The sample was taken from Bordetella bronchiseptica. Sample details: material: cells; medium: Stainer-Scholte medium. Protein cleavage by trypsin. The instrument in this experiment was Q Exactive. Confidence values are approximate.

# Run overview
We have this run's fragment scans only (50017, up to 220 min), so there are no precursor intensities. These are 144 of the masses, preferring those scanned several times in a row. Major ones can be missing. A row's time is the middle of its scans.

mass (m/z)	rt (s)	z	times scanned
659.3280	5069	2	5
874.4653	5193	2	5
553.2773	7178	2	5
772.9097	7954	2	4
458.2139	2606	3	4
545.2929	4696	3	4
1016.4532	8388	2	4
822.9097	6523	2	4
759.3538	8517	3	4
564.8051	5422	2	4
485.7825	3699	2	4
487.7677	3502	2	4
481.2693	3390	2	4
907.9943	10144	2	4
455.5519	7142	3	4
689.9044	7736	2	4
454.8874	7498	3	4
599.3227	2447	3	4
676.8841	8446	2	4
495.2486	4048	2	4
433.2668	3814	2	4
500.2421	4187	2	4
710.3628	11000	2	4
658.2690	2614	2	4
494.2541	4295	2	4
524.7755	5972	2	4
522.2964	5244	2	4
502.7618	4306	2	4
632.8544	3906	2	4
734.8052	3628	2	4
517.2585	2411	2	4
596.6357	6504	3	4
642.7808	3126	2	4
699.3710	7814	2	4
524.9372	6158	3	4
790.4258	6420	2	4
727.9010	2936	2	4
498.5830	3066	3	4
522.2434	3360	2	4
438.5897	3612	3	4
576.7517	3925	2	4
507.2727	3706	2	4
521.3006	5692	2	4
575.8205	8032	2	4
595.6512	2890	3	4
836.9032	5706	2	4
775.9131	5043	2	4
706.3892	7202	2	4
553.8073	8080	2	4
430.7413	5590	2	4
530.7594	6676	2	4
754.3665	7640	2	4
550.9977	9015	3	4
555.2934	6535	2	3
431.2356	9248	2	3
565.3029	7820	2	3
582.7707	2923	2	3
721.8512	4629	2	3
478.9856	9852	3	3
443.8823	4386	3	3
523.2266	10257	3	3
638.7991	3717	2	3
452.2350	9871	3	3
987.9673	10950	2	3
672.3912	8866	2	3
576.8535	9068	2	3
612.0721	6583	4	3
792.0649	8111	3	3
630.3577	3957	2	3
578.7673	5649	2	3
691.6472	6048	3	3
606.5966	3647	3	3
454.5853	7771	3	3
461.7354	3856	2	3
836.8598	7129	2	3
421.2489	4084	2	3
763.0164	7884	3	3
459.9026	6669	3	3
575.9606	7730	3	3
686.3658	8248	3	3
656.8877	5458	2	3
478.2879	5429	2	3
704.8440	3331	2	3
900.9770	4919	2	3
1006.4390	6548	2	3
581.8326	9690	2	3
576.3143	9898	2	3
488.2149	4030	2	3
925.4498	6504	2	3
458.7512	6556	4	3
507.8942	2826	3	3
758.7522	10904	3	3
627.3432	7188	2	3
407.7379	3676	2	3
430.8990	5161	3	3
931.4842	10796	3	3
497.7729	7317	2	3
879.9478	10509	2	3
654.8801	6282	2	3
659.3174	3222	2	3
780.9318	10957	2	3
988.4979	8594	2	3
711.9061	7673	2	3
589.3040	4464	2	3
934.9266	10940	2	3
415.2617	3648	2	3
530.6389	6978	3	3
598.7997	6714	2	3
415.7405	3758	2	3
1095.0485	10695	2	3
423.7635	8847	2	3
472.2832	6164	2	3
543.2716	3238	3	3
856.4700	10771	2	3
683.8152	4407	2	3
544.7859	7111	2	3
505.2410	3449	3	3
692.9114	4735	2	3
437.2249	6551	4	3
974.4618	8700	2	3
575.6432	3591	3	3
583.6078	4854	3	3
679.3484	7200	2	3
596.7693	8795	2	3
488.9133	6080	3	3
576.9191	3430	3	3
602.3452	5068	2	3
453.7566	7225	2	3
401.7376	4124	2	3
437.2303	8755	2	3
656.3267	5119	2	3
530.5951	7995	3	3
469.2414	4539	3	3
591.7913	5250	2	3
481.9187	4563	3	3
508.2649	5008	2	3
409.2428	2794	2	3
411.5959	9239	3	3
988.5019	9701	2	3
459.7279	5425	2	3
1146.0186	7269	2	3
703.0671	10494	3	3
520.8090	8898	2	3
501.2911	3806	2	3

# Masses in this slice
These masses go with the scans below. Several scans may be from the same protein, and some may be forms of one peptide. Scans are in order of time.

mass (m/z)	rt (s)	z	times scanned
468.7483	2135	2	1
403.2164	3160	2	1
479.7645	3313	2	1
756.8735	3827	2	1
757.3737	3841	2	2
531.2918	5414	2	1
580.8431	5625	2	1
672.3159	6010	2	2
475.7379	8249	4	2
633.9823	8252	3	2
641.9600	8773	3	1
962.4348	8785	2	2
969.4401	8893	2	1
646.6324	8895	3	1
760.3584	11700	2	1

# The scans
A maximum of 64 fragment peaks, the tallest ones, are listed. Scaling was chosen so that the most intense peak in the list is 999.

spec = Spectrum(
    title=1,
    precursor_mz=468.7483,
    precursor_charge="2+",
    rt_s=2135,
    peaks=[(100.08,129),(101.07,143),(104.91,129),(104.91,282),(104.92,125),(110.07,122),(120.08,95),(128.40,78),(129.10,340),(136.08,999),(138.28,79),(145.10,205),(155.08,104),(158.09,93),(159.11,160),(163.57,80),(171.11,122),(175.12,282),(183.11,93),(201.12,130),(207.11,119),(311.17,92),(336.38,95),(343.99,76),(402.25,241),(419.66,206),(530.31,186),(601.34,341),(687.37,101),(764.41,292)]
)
Call: ATYAQGAVR, 99%
Protein: 4-hydroxy-tetrahydrodipicolinate reductase (dapB, Q7WGH5)
Peak labels: y1 175.12, y4 402.25, y5 530.31, y6 601.34, y7 764.41, y1-17 158.09, b2-18 155.08, a2 145.10, internal AV 171.11, Q immonium 101.07, Y immonium 136.08

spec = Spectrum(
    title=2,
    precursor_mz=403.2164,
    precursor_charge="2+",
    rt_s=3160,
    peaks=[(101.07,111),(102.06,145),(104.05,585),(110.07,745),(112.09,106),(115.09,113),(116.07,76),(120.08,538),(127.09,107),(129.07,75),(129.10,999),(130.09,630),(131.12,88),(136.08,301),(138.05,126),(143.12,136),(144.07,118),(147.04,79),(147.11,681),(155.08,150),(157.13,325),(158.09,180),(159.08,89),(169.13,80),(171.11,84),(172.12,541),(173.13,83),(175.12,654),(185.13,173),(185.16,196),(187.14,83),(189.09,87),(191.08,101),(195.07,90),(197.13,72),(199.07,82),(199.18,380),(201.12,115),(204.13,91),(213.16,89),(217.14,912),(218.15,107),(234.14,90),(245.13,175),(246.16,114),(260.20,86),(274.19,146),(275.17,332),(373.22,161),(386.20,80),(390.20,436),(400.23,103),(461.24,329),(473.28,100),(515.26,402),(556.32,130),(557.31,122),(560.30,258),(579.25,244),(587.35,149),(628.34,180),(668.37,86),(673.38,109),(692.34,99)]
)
Call: LLDM[Oxidation]AAR, 98%
Protein: 4-hydroxy-tetrahydrodipicolinate reductase (dapB, Q7WGH5)
Peak labels: y1 175.12, y2 246.16, y5 579.25, y6 692.34, y1-17 158.09, y4-64 400.23, y5-64 515.26, y6-64 628.34, a2 199.18, M immonium 104.05, R-17 immonium 112.09

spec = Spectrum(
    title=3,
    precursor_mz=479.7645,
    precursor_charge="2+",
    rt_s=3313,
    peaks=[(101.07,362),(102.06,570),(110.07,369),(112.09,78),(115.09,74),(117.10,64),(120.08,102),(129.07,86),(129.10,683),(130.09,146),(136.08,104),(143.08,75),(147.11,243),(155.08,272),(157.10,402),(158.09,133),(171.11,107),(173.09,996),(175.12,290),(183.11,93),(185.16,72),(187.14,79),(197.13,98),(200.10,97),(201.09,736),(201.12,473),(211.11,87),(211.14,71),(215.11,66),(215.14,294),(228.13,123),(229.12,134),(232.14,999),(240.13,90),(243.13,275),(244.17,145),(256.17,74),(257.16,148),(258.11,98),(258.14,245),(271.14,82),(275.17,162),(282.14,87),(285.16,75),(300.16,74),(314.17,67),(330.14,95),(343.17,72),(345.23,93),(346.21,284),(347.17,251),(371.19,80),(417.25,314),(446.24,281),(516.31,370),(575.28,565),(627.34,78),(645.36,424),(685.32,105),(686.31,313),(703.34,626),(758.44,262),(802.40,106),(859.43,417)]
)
Call: AEIEVAAQK, 99%
Protein: 4-hydroxy-tetrahydrodipicolinate reductase (dapB, Q7WGH5)
Peak labels: y1 147.11, y2 275.17, y3 346.21, y4 417.25, y5 516.31, y6 645.36, y7 758.44, b2 201.09, b3 314.17, y1-18 129.10, y1-17 130.09, y2-18 257.16, y2-17 258.14, y6-18 627.34, a2 173.09, internal AAQ 271.14, internal EVA-18 282.14, internal EVA 300.16, internal EVAA 371.19, Q immonium 101.07, E immonium 102.06
Probable second peptide in the scan: VGVQEVDGR [z=2] - b2 157.10, y1 175.12, y2 232.14, b3 256.17, y3 347.17, y4 446.24, y5 575.28, y6 703.34, y7 802.40, y8 859.43

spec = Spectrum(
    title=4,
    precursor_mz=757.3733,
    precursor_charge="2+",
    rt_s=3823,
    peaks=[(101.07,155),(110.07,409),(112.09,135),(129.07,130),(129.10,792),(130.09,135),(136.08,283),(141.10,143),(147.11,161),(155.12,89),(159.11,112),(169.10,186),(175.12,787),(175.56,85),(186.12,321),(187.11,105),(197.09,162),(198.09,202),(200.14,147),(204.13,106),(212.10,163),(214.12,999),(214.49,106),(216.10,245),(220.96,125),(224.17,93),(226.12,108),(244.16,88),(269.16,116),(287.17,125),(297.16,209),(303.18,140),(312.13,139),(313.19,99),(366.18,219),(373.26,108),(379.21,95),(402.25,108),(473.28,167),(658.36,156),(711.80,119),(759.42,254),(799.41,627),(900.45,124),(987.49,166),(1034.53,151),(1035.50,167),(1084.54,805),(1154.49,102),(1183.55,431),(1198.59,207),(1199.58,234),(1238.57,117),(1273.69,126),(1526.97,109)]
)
Call: GASVNPSTPEQAAQR via the M+1 peak, 98%
Protein: Tripartite tricarboxylate transporter family receptor (L490_0789, A0ABR4RGS2)
Peak labels: y1 175.12, y2 303.18, y7 799.41, y8 900.45, y9 987.49, y10 1084.54, y11 1198.59, b2 129.07, b3 216.10, b3-18 198.09, b4-18 297.16, a2 101.07, R-17 immonium 112.09

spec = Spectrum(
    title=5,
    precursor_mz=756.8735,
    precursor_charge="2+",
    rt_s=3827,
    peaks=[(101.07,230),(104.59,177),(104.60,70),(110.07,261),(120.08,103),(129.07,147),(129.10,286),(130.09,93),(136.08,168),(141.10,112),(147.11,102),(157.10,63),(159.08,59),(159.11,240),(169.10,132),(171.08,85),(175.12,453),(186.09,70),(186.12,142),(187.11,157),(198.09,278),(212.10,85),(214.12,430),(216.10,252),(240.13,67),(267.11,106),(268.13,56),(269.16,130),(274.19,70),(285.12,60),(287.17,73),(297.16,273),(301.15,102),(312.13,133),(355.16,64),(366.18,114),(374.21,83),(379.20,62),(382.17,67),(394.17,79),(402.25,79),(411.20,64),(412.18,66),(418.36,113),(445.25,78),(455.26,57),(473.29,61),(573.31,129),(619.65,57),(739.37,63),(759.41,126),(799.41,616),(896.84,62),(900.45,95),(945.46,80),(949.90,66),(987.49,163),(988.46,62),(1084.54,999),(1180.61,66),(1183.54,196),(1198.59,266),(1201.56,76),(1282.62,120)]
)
Call: GASVNPSTPEQAAQR, 99%
Protein: Tripartite tricarboxylate transporter family receptor (L490_0789, A0ABR4RGS2)
Peak labels: y1 175.12, y3 374.21, y4 445.25, y5 573.31, y7 799.41, y8 900.45, y9 987.49, y10 1084.54, y11 1198.59, b2 129.07, b3 216.10, b3-18 198.09, b4-18 297.16, b5-18 411.20, b5-17 412.18, a2 101.07, internal AS 159.08, internal SV-28 159.11, internal SV-18 169.10, internal VN-28 186.12, internal SV 187.11, internal NP 212.10, internal VN 214.12, internal SVN 301.15, internal PEQ 355.16

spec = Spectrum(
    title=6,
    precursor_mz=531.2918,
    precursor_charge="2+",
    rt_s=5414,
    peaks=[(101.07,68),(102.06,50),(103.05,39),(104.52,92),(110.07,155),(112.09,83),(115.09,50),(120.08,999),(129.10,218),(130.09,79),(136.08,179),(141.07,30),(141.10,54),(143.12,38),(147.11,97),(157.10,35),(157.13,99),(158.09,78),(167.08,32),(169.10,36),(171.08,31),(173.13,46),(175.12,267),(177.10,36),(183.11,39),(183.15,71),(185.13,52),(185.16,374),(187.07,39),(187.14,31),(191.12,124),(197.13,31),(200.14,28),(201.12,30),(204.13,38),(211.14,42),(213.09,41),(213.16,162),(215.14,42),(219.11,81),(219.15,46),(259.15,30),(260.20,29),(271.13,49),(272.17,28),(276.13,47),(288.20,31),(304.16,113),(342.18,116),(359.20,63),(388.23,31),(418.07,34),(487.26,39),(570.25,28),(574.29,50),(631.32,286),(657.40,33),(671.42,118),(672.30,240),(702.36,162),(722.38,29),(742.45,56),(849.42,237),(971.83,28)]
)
Call: LVFAGSGAPSR, 99%
Protein: BNR/Asp-box repeat protein (L490_0422, A0ABR4R8I1)
Peak labels: y1 175.12, y3 359.20, y5 487.26, y6 574.29, y7 631.32, y8 702.36, y9 849.42, b2 213.16, y1-17 158.09, y3-17 342.18, a2 185.16, internal AP-28 141.10, internal AP 169.10, internal FA-28 191.12, internal FA 219.11, internal FAG 276.13, R-17 immonium 112.09, F immonium 120.08

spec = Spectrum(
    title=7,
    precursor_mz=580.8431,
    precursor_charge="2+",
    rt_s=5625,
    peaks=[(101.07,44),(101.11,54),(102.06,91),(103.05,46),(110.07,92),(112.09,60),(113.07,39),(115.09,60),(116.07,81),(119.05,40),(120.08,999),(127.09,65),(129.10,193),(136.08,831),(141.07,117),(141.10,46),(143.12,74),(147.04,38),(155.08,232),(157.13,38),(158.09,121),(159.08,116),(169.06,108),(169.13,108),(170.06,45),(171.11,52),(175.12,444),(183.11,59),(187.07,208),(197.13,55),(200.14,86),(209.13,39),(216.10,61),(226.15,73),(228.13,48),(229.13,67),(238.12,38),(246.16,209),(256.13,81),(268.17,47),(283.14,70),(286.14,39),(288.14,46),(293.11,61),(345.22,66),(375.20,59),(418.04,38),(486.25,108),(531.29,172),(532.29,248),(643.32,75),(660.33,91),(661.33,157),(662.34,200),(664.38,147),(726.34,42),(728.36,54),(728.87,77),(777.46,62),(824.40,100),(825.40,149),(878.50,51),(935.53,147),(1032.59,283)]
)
Call: KPGTIGFSVVR, 99%
Protein: 4-hydroxy-tetrahydrodipicolinate reductase (dapB, Q7WGH5)
Peak labels: y1 175.12, y6 664.38, y7 777.46, y8 878.50, y9 935.53, y10 1032.59, b2 226.15, y1-17 158.09, b2-17 209.13, a1 101.11, internal PGT-18 238.12, internal PGT 256.13, R-17 immonium 112.09, F immonium 120.08

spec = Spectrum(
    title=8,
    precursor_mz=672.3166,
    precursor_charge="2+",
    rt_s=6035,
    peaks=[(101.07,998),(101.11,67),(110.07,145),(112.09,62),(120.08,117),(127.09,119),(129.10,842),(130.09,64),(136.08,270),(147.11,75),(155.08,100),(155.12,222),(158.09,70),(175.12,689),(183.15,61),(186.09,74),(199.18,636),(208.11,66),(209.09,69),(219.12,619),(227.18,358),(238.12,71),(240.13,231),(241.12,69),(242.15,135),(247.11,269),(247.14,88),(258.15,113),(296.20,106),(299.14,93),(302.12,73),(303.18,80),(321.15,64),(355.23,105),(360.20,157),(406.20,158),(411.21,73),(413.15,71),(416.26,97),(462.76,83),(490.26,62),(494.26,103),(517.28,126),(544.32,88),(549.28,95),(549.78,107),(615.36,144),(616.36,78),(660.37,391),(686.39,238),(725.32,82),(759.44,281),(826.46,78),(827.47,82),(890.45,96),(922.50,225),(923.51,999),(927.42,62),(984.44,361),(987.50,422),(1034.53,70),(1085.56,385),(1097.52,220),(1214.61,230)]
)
Call: M[Oxidation]VIGTTGFDSSGR, 99%
Protein: 4-hydroxy-tetrahydrodipicolinate reductase (dapB, Q7WGH5)
Peak labels: y1 175.12, y4 406.20, y7 725.32, y9 927.42, y10 984.44, y11 1097.52, b2 247.11, b3 360.20, y1-17 158.09, b3-64 296.20, a2 219.12, R-17 immonium 112.09, F immonium 120.08
Probable second peptide in the scan: ILQPGM[Oxidation]AAQLQR [z=2] - b2 227.18, y2 303.18, b3 355.23, y3 416.26, y4 544.32, y6 686.39, y8 890.45, y9 987.50

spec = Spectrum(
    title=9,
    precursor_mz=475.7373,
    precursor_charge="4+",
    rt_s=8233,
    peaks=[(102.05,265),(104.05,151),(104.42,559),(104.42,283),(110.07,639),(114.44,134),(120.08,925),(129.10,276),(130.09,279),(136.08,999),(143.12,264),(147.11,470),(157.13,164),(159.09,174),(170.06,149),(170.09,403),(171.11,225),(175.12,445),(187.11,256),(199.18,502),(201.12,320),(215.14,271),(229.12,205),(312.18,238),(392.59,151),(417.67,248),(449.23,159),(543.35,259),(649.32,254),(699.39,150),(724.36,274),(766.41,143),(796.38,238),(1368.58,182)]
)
Call: ILNSGYDVEIFEAHHR, 90%
Protein: 4-hydroxy-tetrahydrodipicolinate reductase (dapB, Q7WGH5)
Peak labels: y1 175.12, y2 312.18, y3 449.23, y5 649.32, y6 796.38, a2 199.18, internal VE-28 201.12, internal VE 229.12, E immonium 102.05, H immonium 110.07, F immonium 120.08, Y immonium 136.08

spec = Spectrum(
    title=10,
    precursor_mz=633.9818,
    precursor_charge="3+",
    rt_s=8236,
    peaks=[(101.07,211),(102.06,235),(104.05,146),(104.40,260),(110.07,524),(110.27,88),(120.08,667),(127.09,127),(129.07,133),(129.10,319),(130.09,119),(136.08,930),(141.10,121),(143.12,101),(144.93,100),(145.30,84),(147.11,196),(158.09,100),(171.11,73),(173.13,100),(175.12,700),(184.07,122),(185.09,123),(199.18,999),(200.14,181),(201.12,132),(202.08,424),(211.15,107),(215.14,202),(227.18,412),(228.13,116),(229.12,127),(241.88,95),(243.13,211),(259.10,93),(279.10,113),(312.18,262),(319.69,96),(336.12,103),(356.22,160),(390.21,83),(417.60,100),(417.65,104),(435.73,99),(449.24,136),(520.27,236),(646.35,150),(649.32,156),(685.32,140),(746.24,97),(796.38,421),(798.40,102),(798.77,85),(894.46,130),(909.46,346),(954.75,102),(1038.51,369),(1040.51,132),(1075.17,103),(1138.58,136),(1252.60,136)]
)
The same neutral mass as scan 9, in a different charge state and at about the same time. Shared peaks include scan 9's y1, y2, y3, y5 and y6.
Call: ILNSGYDVEIFEAHHR, 99%
Protein: 4-hydroxy-tetrahydrodipicolinate reductase (dapB, Q7WGH5)
Peak labels: y1 175.12, y2 312.18, y3 449.24, y4 520.27, y5 649.32, y6 796.38, y7 909.46, y8 1038.51, y10 1252.60, b2 227.18, y1-17 158.09, a2 199.18, internal NS-18 184.07, internal LN-28 200.14, internal VE-28 201.12, internal NS 202.08, internal EI-28 215.14, internal LN 228.13, internal VE 229.12, internal EI 243.13, internal NSG 259.10, internal YD 279.10, internal GYD 336.12, E immonium 102.06, H immonium 110.07, F immonium 120.08, Y immonium 136.08

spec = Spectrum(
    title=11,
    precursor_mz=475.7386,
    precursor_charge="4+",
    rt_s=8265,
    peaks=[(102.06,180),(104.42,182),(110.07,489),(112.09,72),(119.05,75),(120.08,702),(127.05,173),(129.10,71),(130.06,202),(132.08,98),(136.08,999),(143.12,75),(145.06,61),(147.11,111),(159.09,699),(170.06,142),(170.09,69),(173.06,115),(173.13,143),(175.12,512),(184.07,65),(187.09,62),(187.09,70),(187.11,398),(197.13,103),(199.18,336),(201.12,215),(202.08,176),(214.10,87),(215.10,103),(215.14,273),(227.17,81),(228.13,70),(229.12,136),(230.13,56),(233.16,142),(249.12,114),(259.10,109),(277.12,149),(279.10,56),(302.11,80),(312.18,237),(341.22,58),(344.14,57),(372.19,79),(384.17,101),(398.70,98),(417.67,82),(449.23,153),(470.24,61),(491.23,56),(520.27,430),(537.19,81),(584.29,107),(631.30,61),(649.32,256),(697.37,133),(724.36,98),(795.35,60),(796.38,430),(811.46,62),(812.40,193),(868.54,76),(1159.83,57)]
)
Same neutral mass as scan 10, at another charge and at about the same time. Shared peaks include that scan's b2, y1, y2, y3, y4, y5 and y6.
Call: ILNSGYDVEIFEAHHR, 99%
Protein: 4-hydroxy-tetrahydrodipicolinate reductase (dapB, Q7WGH5)
Peak labels: y1 175.12, y2 312.18, y3 449.23, y4 520.27, y5 649.32, y6 796.38, y6^2 398.70, b2 227.17, b3 341.22, b6-17 631.30, a2 199.18, internal SG-18 127.05, internal SG 145.06, internal NS-18 184.07, internal DV-28 187.11, internal VE-28 201.12, internal NS 202.08, internal DV 215.10, internal LN 228.13, internal VE 229.12, internal FE-28 249.12, internal NSG 259.10, internal FE 277.12, internal YD 279.10, internal DVE 344.14, internal LNSG 372.19, E immonium 102.06, H immonium 110.07, R-17 immonium 112.09, F immonium 120.08, Y immonium 136.08

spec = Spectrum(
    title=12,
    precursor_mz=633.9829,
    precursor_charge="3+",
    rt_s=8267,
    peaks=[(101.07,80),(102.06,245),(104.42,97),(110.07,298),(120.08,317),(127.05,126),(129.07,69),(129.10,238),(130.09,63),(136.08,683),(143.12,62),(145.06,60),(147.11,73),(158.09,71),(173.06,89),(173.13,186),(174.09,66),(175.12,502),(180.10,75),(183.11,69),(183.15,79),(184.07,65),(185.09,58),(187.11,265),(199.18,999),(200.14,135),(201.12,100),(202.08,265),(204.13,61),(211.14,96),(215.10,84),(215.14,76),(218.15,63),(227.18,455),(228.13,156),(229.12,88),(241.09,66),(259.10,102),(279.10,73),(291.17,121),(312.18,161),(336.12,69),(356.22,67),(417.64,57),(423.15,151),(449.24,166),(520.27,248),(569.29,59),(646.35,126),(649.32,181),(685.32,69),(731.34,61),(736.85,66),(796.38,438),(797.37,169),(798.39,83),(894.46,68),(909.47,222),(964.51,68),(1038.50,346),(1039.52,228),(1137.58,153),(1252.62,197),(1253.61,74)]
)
The same neutral mass as scan 11, at another charge and at about the same time. Shared peaks include that scan's b2, y1, y2, y3, y4, y5 and y6.
Call: ILNSGYDVEIFEAHHR, 99%
Protein: 4-hydroxy-tetrahydrodipicolinate reductase (dapB, Q7WGH5)
Peak labels: y1 175.12, y2 312.18, y3 449.24, y4 520.27, y5 649.32, y6 796.38, y7 909.47, y8 1038.50, y9 1137.58, y9^2 569.29, y12^2 736.85, b2 227.18, y1-17 158.09, a2 199.18, internal SG-18 127.05, internal SG 145.06, internal NS-28 174.09, internal NS-18 184.07, internal DV-28 187.11, internal LN-28 200.14, internal VE-28 201.12, internal NS 202.08, internal DV 215.10, internal LN 228.13, internal VE 229.12, internal NSG-18 241.09, internal NSG 259.10, internal YD 279.10, internal GYD 336.12, internal SGYD 423.15, E immonium 102.06, H immonium 110.07, F immonium 120.08, Y immonium 136.08

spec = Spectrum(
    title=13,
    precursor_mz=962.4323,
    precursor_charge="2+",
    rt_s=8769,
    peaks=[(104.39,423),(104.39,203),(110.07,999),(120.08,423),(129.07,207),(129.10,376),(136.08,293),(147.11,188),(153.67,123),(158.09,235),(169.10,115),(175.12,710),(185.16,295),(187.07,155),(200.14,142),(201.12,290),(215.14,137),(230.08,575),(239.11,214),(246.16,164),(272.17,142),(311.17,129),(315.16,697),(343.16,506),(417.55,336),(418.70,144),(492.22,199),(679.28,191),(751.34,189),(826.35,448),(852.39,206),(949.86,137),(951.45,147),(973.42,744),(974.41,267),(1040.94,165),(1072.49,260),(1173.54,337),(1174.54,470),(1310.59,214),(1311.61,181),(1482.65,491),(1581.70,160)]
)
Call: GGDIVGDHTVFFC[Carbamidomethyl]GTGER, 99%
Protein: 4-hydroxy-tetrahydrodipicolinate reductase (dapB, Q7WGH5)
Peak labels: y1 175.12, y6 679.28, y7 826.35, y8 973.42, y9 1072.49, y10 1173.54, y11 1310.59, y13 1482.65, y14 1581.70, b3 230.08, b4 343.16, b8 751.34, b9 852.39, b10 951.45, y1-17 158.09, a4 315.16, internal GE 187.07, internal TV 201.12, internal HT 239.11, H immonium 110.07, F immonium 120.08, y10 iso1 1174.54

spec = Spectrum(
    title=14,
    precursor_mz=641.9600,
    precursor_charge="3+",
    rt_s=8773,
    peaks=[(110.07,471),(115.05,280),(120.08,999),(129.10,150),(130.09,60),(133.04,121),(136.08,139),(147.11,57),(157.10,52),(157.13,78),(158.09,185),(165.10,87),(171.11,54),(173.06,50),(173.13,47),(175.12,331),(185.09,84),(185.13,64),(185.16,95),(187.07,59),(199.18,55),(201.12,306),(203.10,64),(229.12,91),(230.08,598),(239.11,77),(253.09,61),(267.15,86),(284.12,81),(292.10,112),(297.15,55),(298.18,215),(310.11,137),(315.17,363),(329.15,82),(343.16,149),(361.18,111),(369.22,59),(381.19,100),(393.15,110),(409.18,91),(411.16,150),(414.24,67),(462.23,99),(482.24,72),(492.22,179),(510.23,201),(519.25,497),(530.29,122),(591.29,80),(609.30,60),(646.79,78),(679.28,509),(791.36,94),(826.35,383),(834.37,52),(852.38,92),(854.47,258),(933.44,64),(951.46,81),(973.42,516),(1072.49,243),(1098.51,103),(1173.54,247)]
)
Same neutral mass as scan 13, in a different charge state and at about the same time. Recurring here: scan 13's b9, b10, y1, y6, y7, y8, y9 and y10.
Call: GGDIVGDHTVFFC[Carbamidomethyl]GTGER, 99%
Protein: 4-hydroxy-tetrahydrodipicolinate reductase (dapB, Q7WGH5)
Peak labels: y1 175.12, y3 361.18, y4 462.23, y5 519.25, y6 679.28, y7 826.35, y8 973.42, y9 1072.49, y10 1173.54, y14^2 791.36, b2 115.05, b3 230.08, b4 343.16, b9 852.38, b10 951.46, b11 1098.51, y1-17 158.09, y11-18^2 646.79, b9-18 834.37, b10-18 933.44, a4 315.17, internal VG-28 129.10, internal VG 157.10, internal GD 173.06, internal TV-28 173.13, internal GE 187.07, internal TV 201.12, internal DI 229.12, internal HT 239.11, internal DH 253.09, internal GDH 310.11, internal VGDH 409.18, internal GDHT 411.16, H immonium 110.07, F immonium 120.08, C(cam) immonium 133.04

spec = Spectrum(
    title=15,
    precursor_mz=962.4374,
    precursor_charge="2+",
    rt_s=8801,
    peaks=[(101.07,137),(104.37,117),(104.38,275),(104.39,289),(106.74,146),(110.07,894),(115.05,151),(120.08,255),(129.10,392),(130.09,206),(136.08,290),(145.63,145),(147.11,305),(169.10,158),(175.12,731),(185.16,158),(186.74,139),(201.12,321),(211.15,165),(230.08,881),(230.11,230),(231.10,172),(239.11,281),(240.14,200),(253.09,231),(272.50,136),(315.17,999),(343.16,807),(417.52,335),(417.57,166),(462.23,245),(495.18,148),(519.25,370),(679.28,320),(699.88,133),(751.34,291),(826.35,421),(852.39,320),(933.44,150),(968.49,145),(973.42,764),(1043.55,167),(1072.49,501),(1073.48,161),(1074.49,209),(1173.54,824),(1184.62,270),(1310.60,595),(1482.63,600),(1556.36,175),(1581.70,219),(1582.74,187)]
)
Same neutral mass as scan 14, in a different charge state and at about the same time. Shared peaks include scan 14's y1, y4, y5, y6, y7, y8, y9 and y10.
Call: GGDIVGDHTVFFC[Carbamidomethyl]GTGER, 99%
Protein: 4-hydroxy-tetrahydrodipicolinate reductase (dapB, Q7WGH5)
Peak labels: y1 175.12, y4 462.23, y5 519.25, y6 679.28, y7 826.35, y8 973.42, y9 1072.49, y10 1173.54, y11 1310.60, y13 1482.63, y14 1581.70, b2 115.05, b3 230.08, b4 343.16, b8 751.34, b9 852.39, b10-18 933.44, a4 315.17, internal TV 201.12, internal HT 239.11, internal DH 253.09, H immonium 110.07, F immonium 120.08

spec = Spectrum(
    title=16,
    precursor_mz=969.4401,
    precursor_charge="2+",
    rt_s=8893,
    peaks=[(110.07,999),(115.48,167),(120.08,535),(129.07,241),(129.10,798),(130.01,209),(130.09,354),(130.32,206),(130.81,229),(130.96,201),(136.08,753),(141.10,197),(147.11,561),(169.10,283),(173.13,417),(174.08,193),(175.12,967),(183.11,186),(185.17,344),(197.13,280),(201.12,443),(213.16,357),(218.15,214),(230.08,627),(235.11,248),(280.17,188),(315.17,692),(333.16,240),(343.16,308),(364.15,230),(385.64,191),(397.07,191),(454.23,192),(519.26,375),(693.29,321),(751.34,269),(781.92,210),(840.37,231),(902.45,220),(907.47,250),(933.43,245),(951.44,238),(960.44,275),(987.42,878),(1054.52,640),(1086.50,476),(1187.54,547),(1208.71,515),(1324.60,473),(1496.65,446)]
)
Relative to scan 15, this peptide measures about 14.01 Da heavier. Recurring here: scan 15's b3, b4, b8, y1 and y5. Moved by the same mass: scan 15's y6 to 693.29, y7 to 840.37, y8 to 987.42, y9 to 1086.50, y10 to 1187.54.
Call: GGDIVGDHTVFFC[Propionamide]GTGER, 90%
Protein: 4-hydroxy-tetrahydrodipicolinate reductase (dapB, Q7WGH5)
Peak labels: y1 175.12, y5 519.26, y6 693.29, y7 840.37, y8 987.42, y9 1086.50, y10 1187.54, y11 1324.60, y13 1496.65, b3 230.08, b4 343.16, b8 751.34, b10 951.44, b10-18 933.43, a4 315.17, p-18^2 960.44, internal TV-28 173.13, internal TV-18 183.11, internal IV-28 185.17, internal TV 201.12, internal IV 213.16, H immonium 110.07, F immonium 120.08

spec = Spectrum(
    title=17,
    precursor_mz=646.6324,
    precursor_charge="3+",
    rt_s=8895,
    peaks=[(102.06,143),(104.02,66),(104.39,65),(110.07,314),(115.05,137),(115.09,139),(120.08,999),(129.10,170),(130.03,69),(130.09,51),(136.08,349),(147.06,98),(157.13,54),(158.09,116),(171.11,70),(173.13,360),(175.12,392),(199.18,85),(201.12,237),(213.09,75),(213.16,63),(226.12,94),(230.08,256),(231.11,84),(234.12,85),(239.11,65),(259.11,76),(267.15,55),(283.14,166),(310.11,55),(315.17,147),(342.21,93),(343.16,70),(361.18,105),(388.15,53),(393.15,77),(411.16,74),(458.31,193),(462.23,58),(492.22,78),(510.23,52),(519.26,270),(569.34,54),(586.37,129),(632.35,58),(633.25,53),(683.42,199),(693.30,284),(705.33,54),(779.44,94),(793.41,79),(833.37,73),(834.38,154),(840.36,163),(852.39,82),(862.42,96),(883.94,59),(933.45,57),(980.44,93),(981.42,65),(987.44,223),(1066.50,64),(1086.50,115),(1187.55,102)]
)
Same neutral mass as scan 16, at another charge and at about the same time. The peaks in common include that scan's b4, y1, y5, y6, y7, y8, y9 and y10.
Call: GGDIVGDHTVFFC[Propionamide]GTGER, 90%
Protein: 4-hydroxy-tetrahydrodipicolinate reductase (dapB, Q7WGH5)
Peak labels: y1 175.12, y3 361.18, y4 462.23, y5 519.26, y6 693.30, y7 840.36, y8 987.44, y9 1086.50, y10 1187.55, b2 115.05, b3 230.08, b4 343.16, b9 852.39, y1-17 158.09, b9-18 834.38, b10-18 933.45, a4 315.17, internal TV-28 173.13, internal TV 201.12, internal IV 213.16, internal HT 239.11, internal GDH 310.11, internal GDHT 411.16, E immonium 102.06, H immonium 110.07, F immonium 120.08

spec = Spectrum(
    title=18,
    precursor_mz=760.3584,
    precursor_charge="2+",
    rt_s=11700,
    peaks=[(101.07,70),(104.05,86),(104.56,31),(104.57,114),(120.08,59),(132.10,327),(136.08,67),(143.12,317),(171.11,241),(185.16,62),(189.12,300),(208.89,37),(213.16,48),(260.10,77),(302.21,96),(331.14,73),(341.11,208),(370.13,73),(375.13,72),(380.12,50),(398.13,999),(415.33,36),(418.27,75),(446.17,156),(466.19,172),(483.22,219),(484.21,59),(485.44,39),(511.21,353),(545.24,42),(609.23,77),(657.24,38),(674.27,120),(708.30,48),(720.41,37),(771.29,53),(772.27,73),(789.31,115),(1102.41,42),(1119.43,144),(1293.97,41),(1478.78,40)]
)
Call: [Gln->pyro-Glu]-QDNGLYDMQAVLGL, 99%
Protein: 4-hydroxy-tetrahydrodipicolinate reductase (dapB, Q7WGH5)
Peak labels: y1 132.10, y2 189.12, y3 302.21, b3 341.11, b4 398.13, b5 511.21, b6 674.27, b7 789.31, b10 1119.43, y2-18 171.11, b4-18 380.12, b6-17 657.24, b7-18 771.29, b7-17 772.27, b10-17 1102.41, a4 370.13, a5 483.22, internal VL-28 185.16, internal VL 213.16, internal MQ 260.10, internal MQA 331.14, internal DMQ 375.13, internal DMQA 446.17, Q immonium 101.07, M immonium 104.05, Y immonium 136.08

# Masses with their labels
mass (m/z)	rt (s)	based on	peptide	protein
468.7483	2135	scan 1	ATYAQGAVR	dapB
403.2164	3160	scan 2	LLDM[Oxidation]AAR	dapB
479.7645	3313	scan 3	AEIEVAAQK	dapB
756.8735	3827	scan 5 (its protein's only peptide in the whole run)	GASVNPSTPEQAAQR	Tripartite tricarboxylate transporter family receptor (A0ABR4RGS2) (rests on one peptide)
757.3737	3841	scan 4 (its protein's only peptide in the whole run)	GASVNPSTPEQAAQR via the M+1 peak	Tripartite tricarboxylate transporter family receptor (A0ABR4RGS2) (rests on one peptide)
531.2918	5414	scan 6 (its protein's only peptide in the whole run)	LVFAGSGAPSR	BNR/Asp-box repeat protein (A0ABR4R8I1) (rests on one peptide)
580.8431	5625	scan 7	KPGTIGFSVVR	dapB
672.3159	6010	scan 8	M[Oxidation]VIGTTGFDSSGR	dapB
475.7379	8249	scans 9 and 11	ILNSGYDVEIFEAHHR	dapB
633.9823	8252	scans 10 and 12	ILNSGYDVEIFEAHHR	dapB
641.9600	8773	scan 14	GGDIVGDHTVFFC[Carbamidomethyl]GTGER	dapB
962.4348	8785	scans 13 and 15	GGDIVGDHTVFFC[Carbamidomethyl]GTGER	dapB
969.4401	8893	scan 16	GGDIVGDHTVFFC[Propionamide]GTGER	dapB
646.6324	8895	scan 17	GGDIVGDHTVFFC[Propionamide]GTGER	dapB
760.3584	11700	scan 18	[Gln->pyro-Glu]-QDNGLYDMQAVLGL	dapB

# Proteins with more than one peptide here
- Scans 1, 2, 3, 7, 8, 9, 10, 11, 12, 13, 14, 15, 16, 17 and 18: 8 peptides of 4-hydroxy-tetrahydrodipicolinate reductase (dapB, Q7WGH5). These scans cover residues 98-119, 138-160, 201-229, 240-248 and 256-269 of its 269 residues.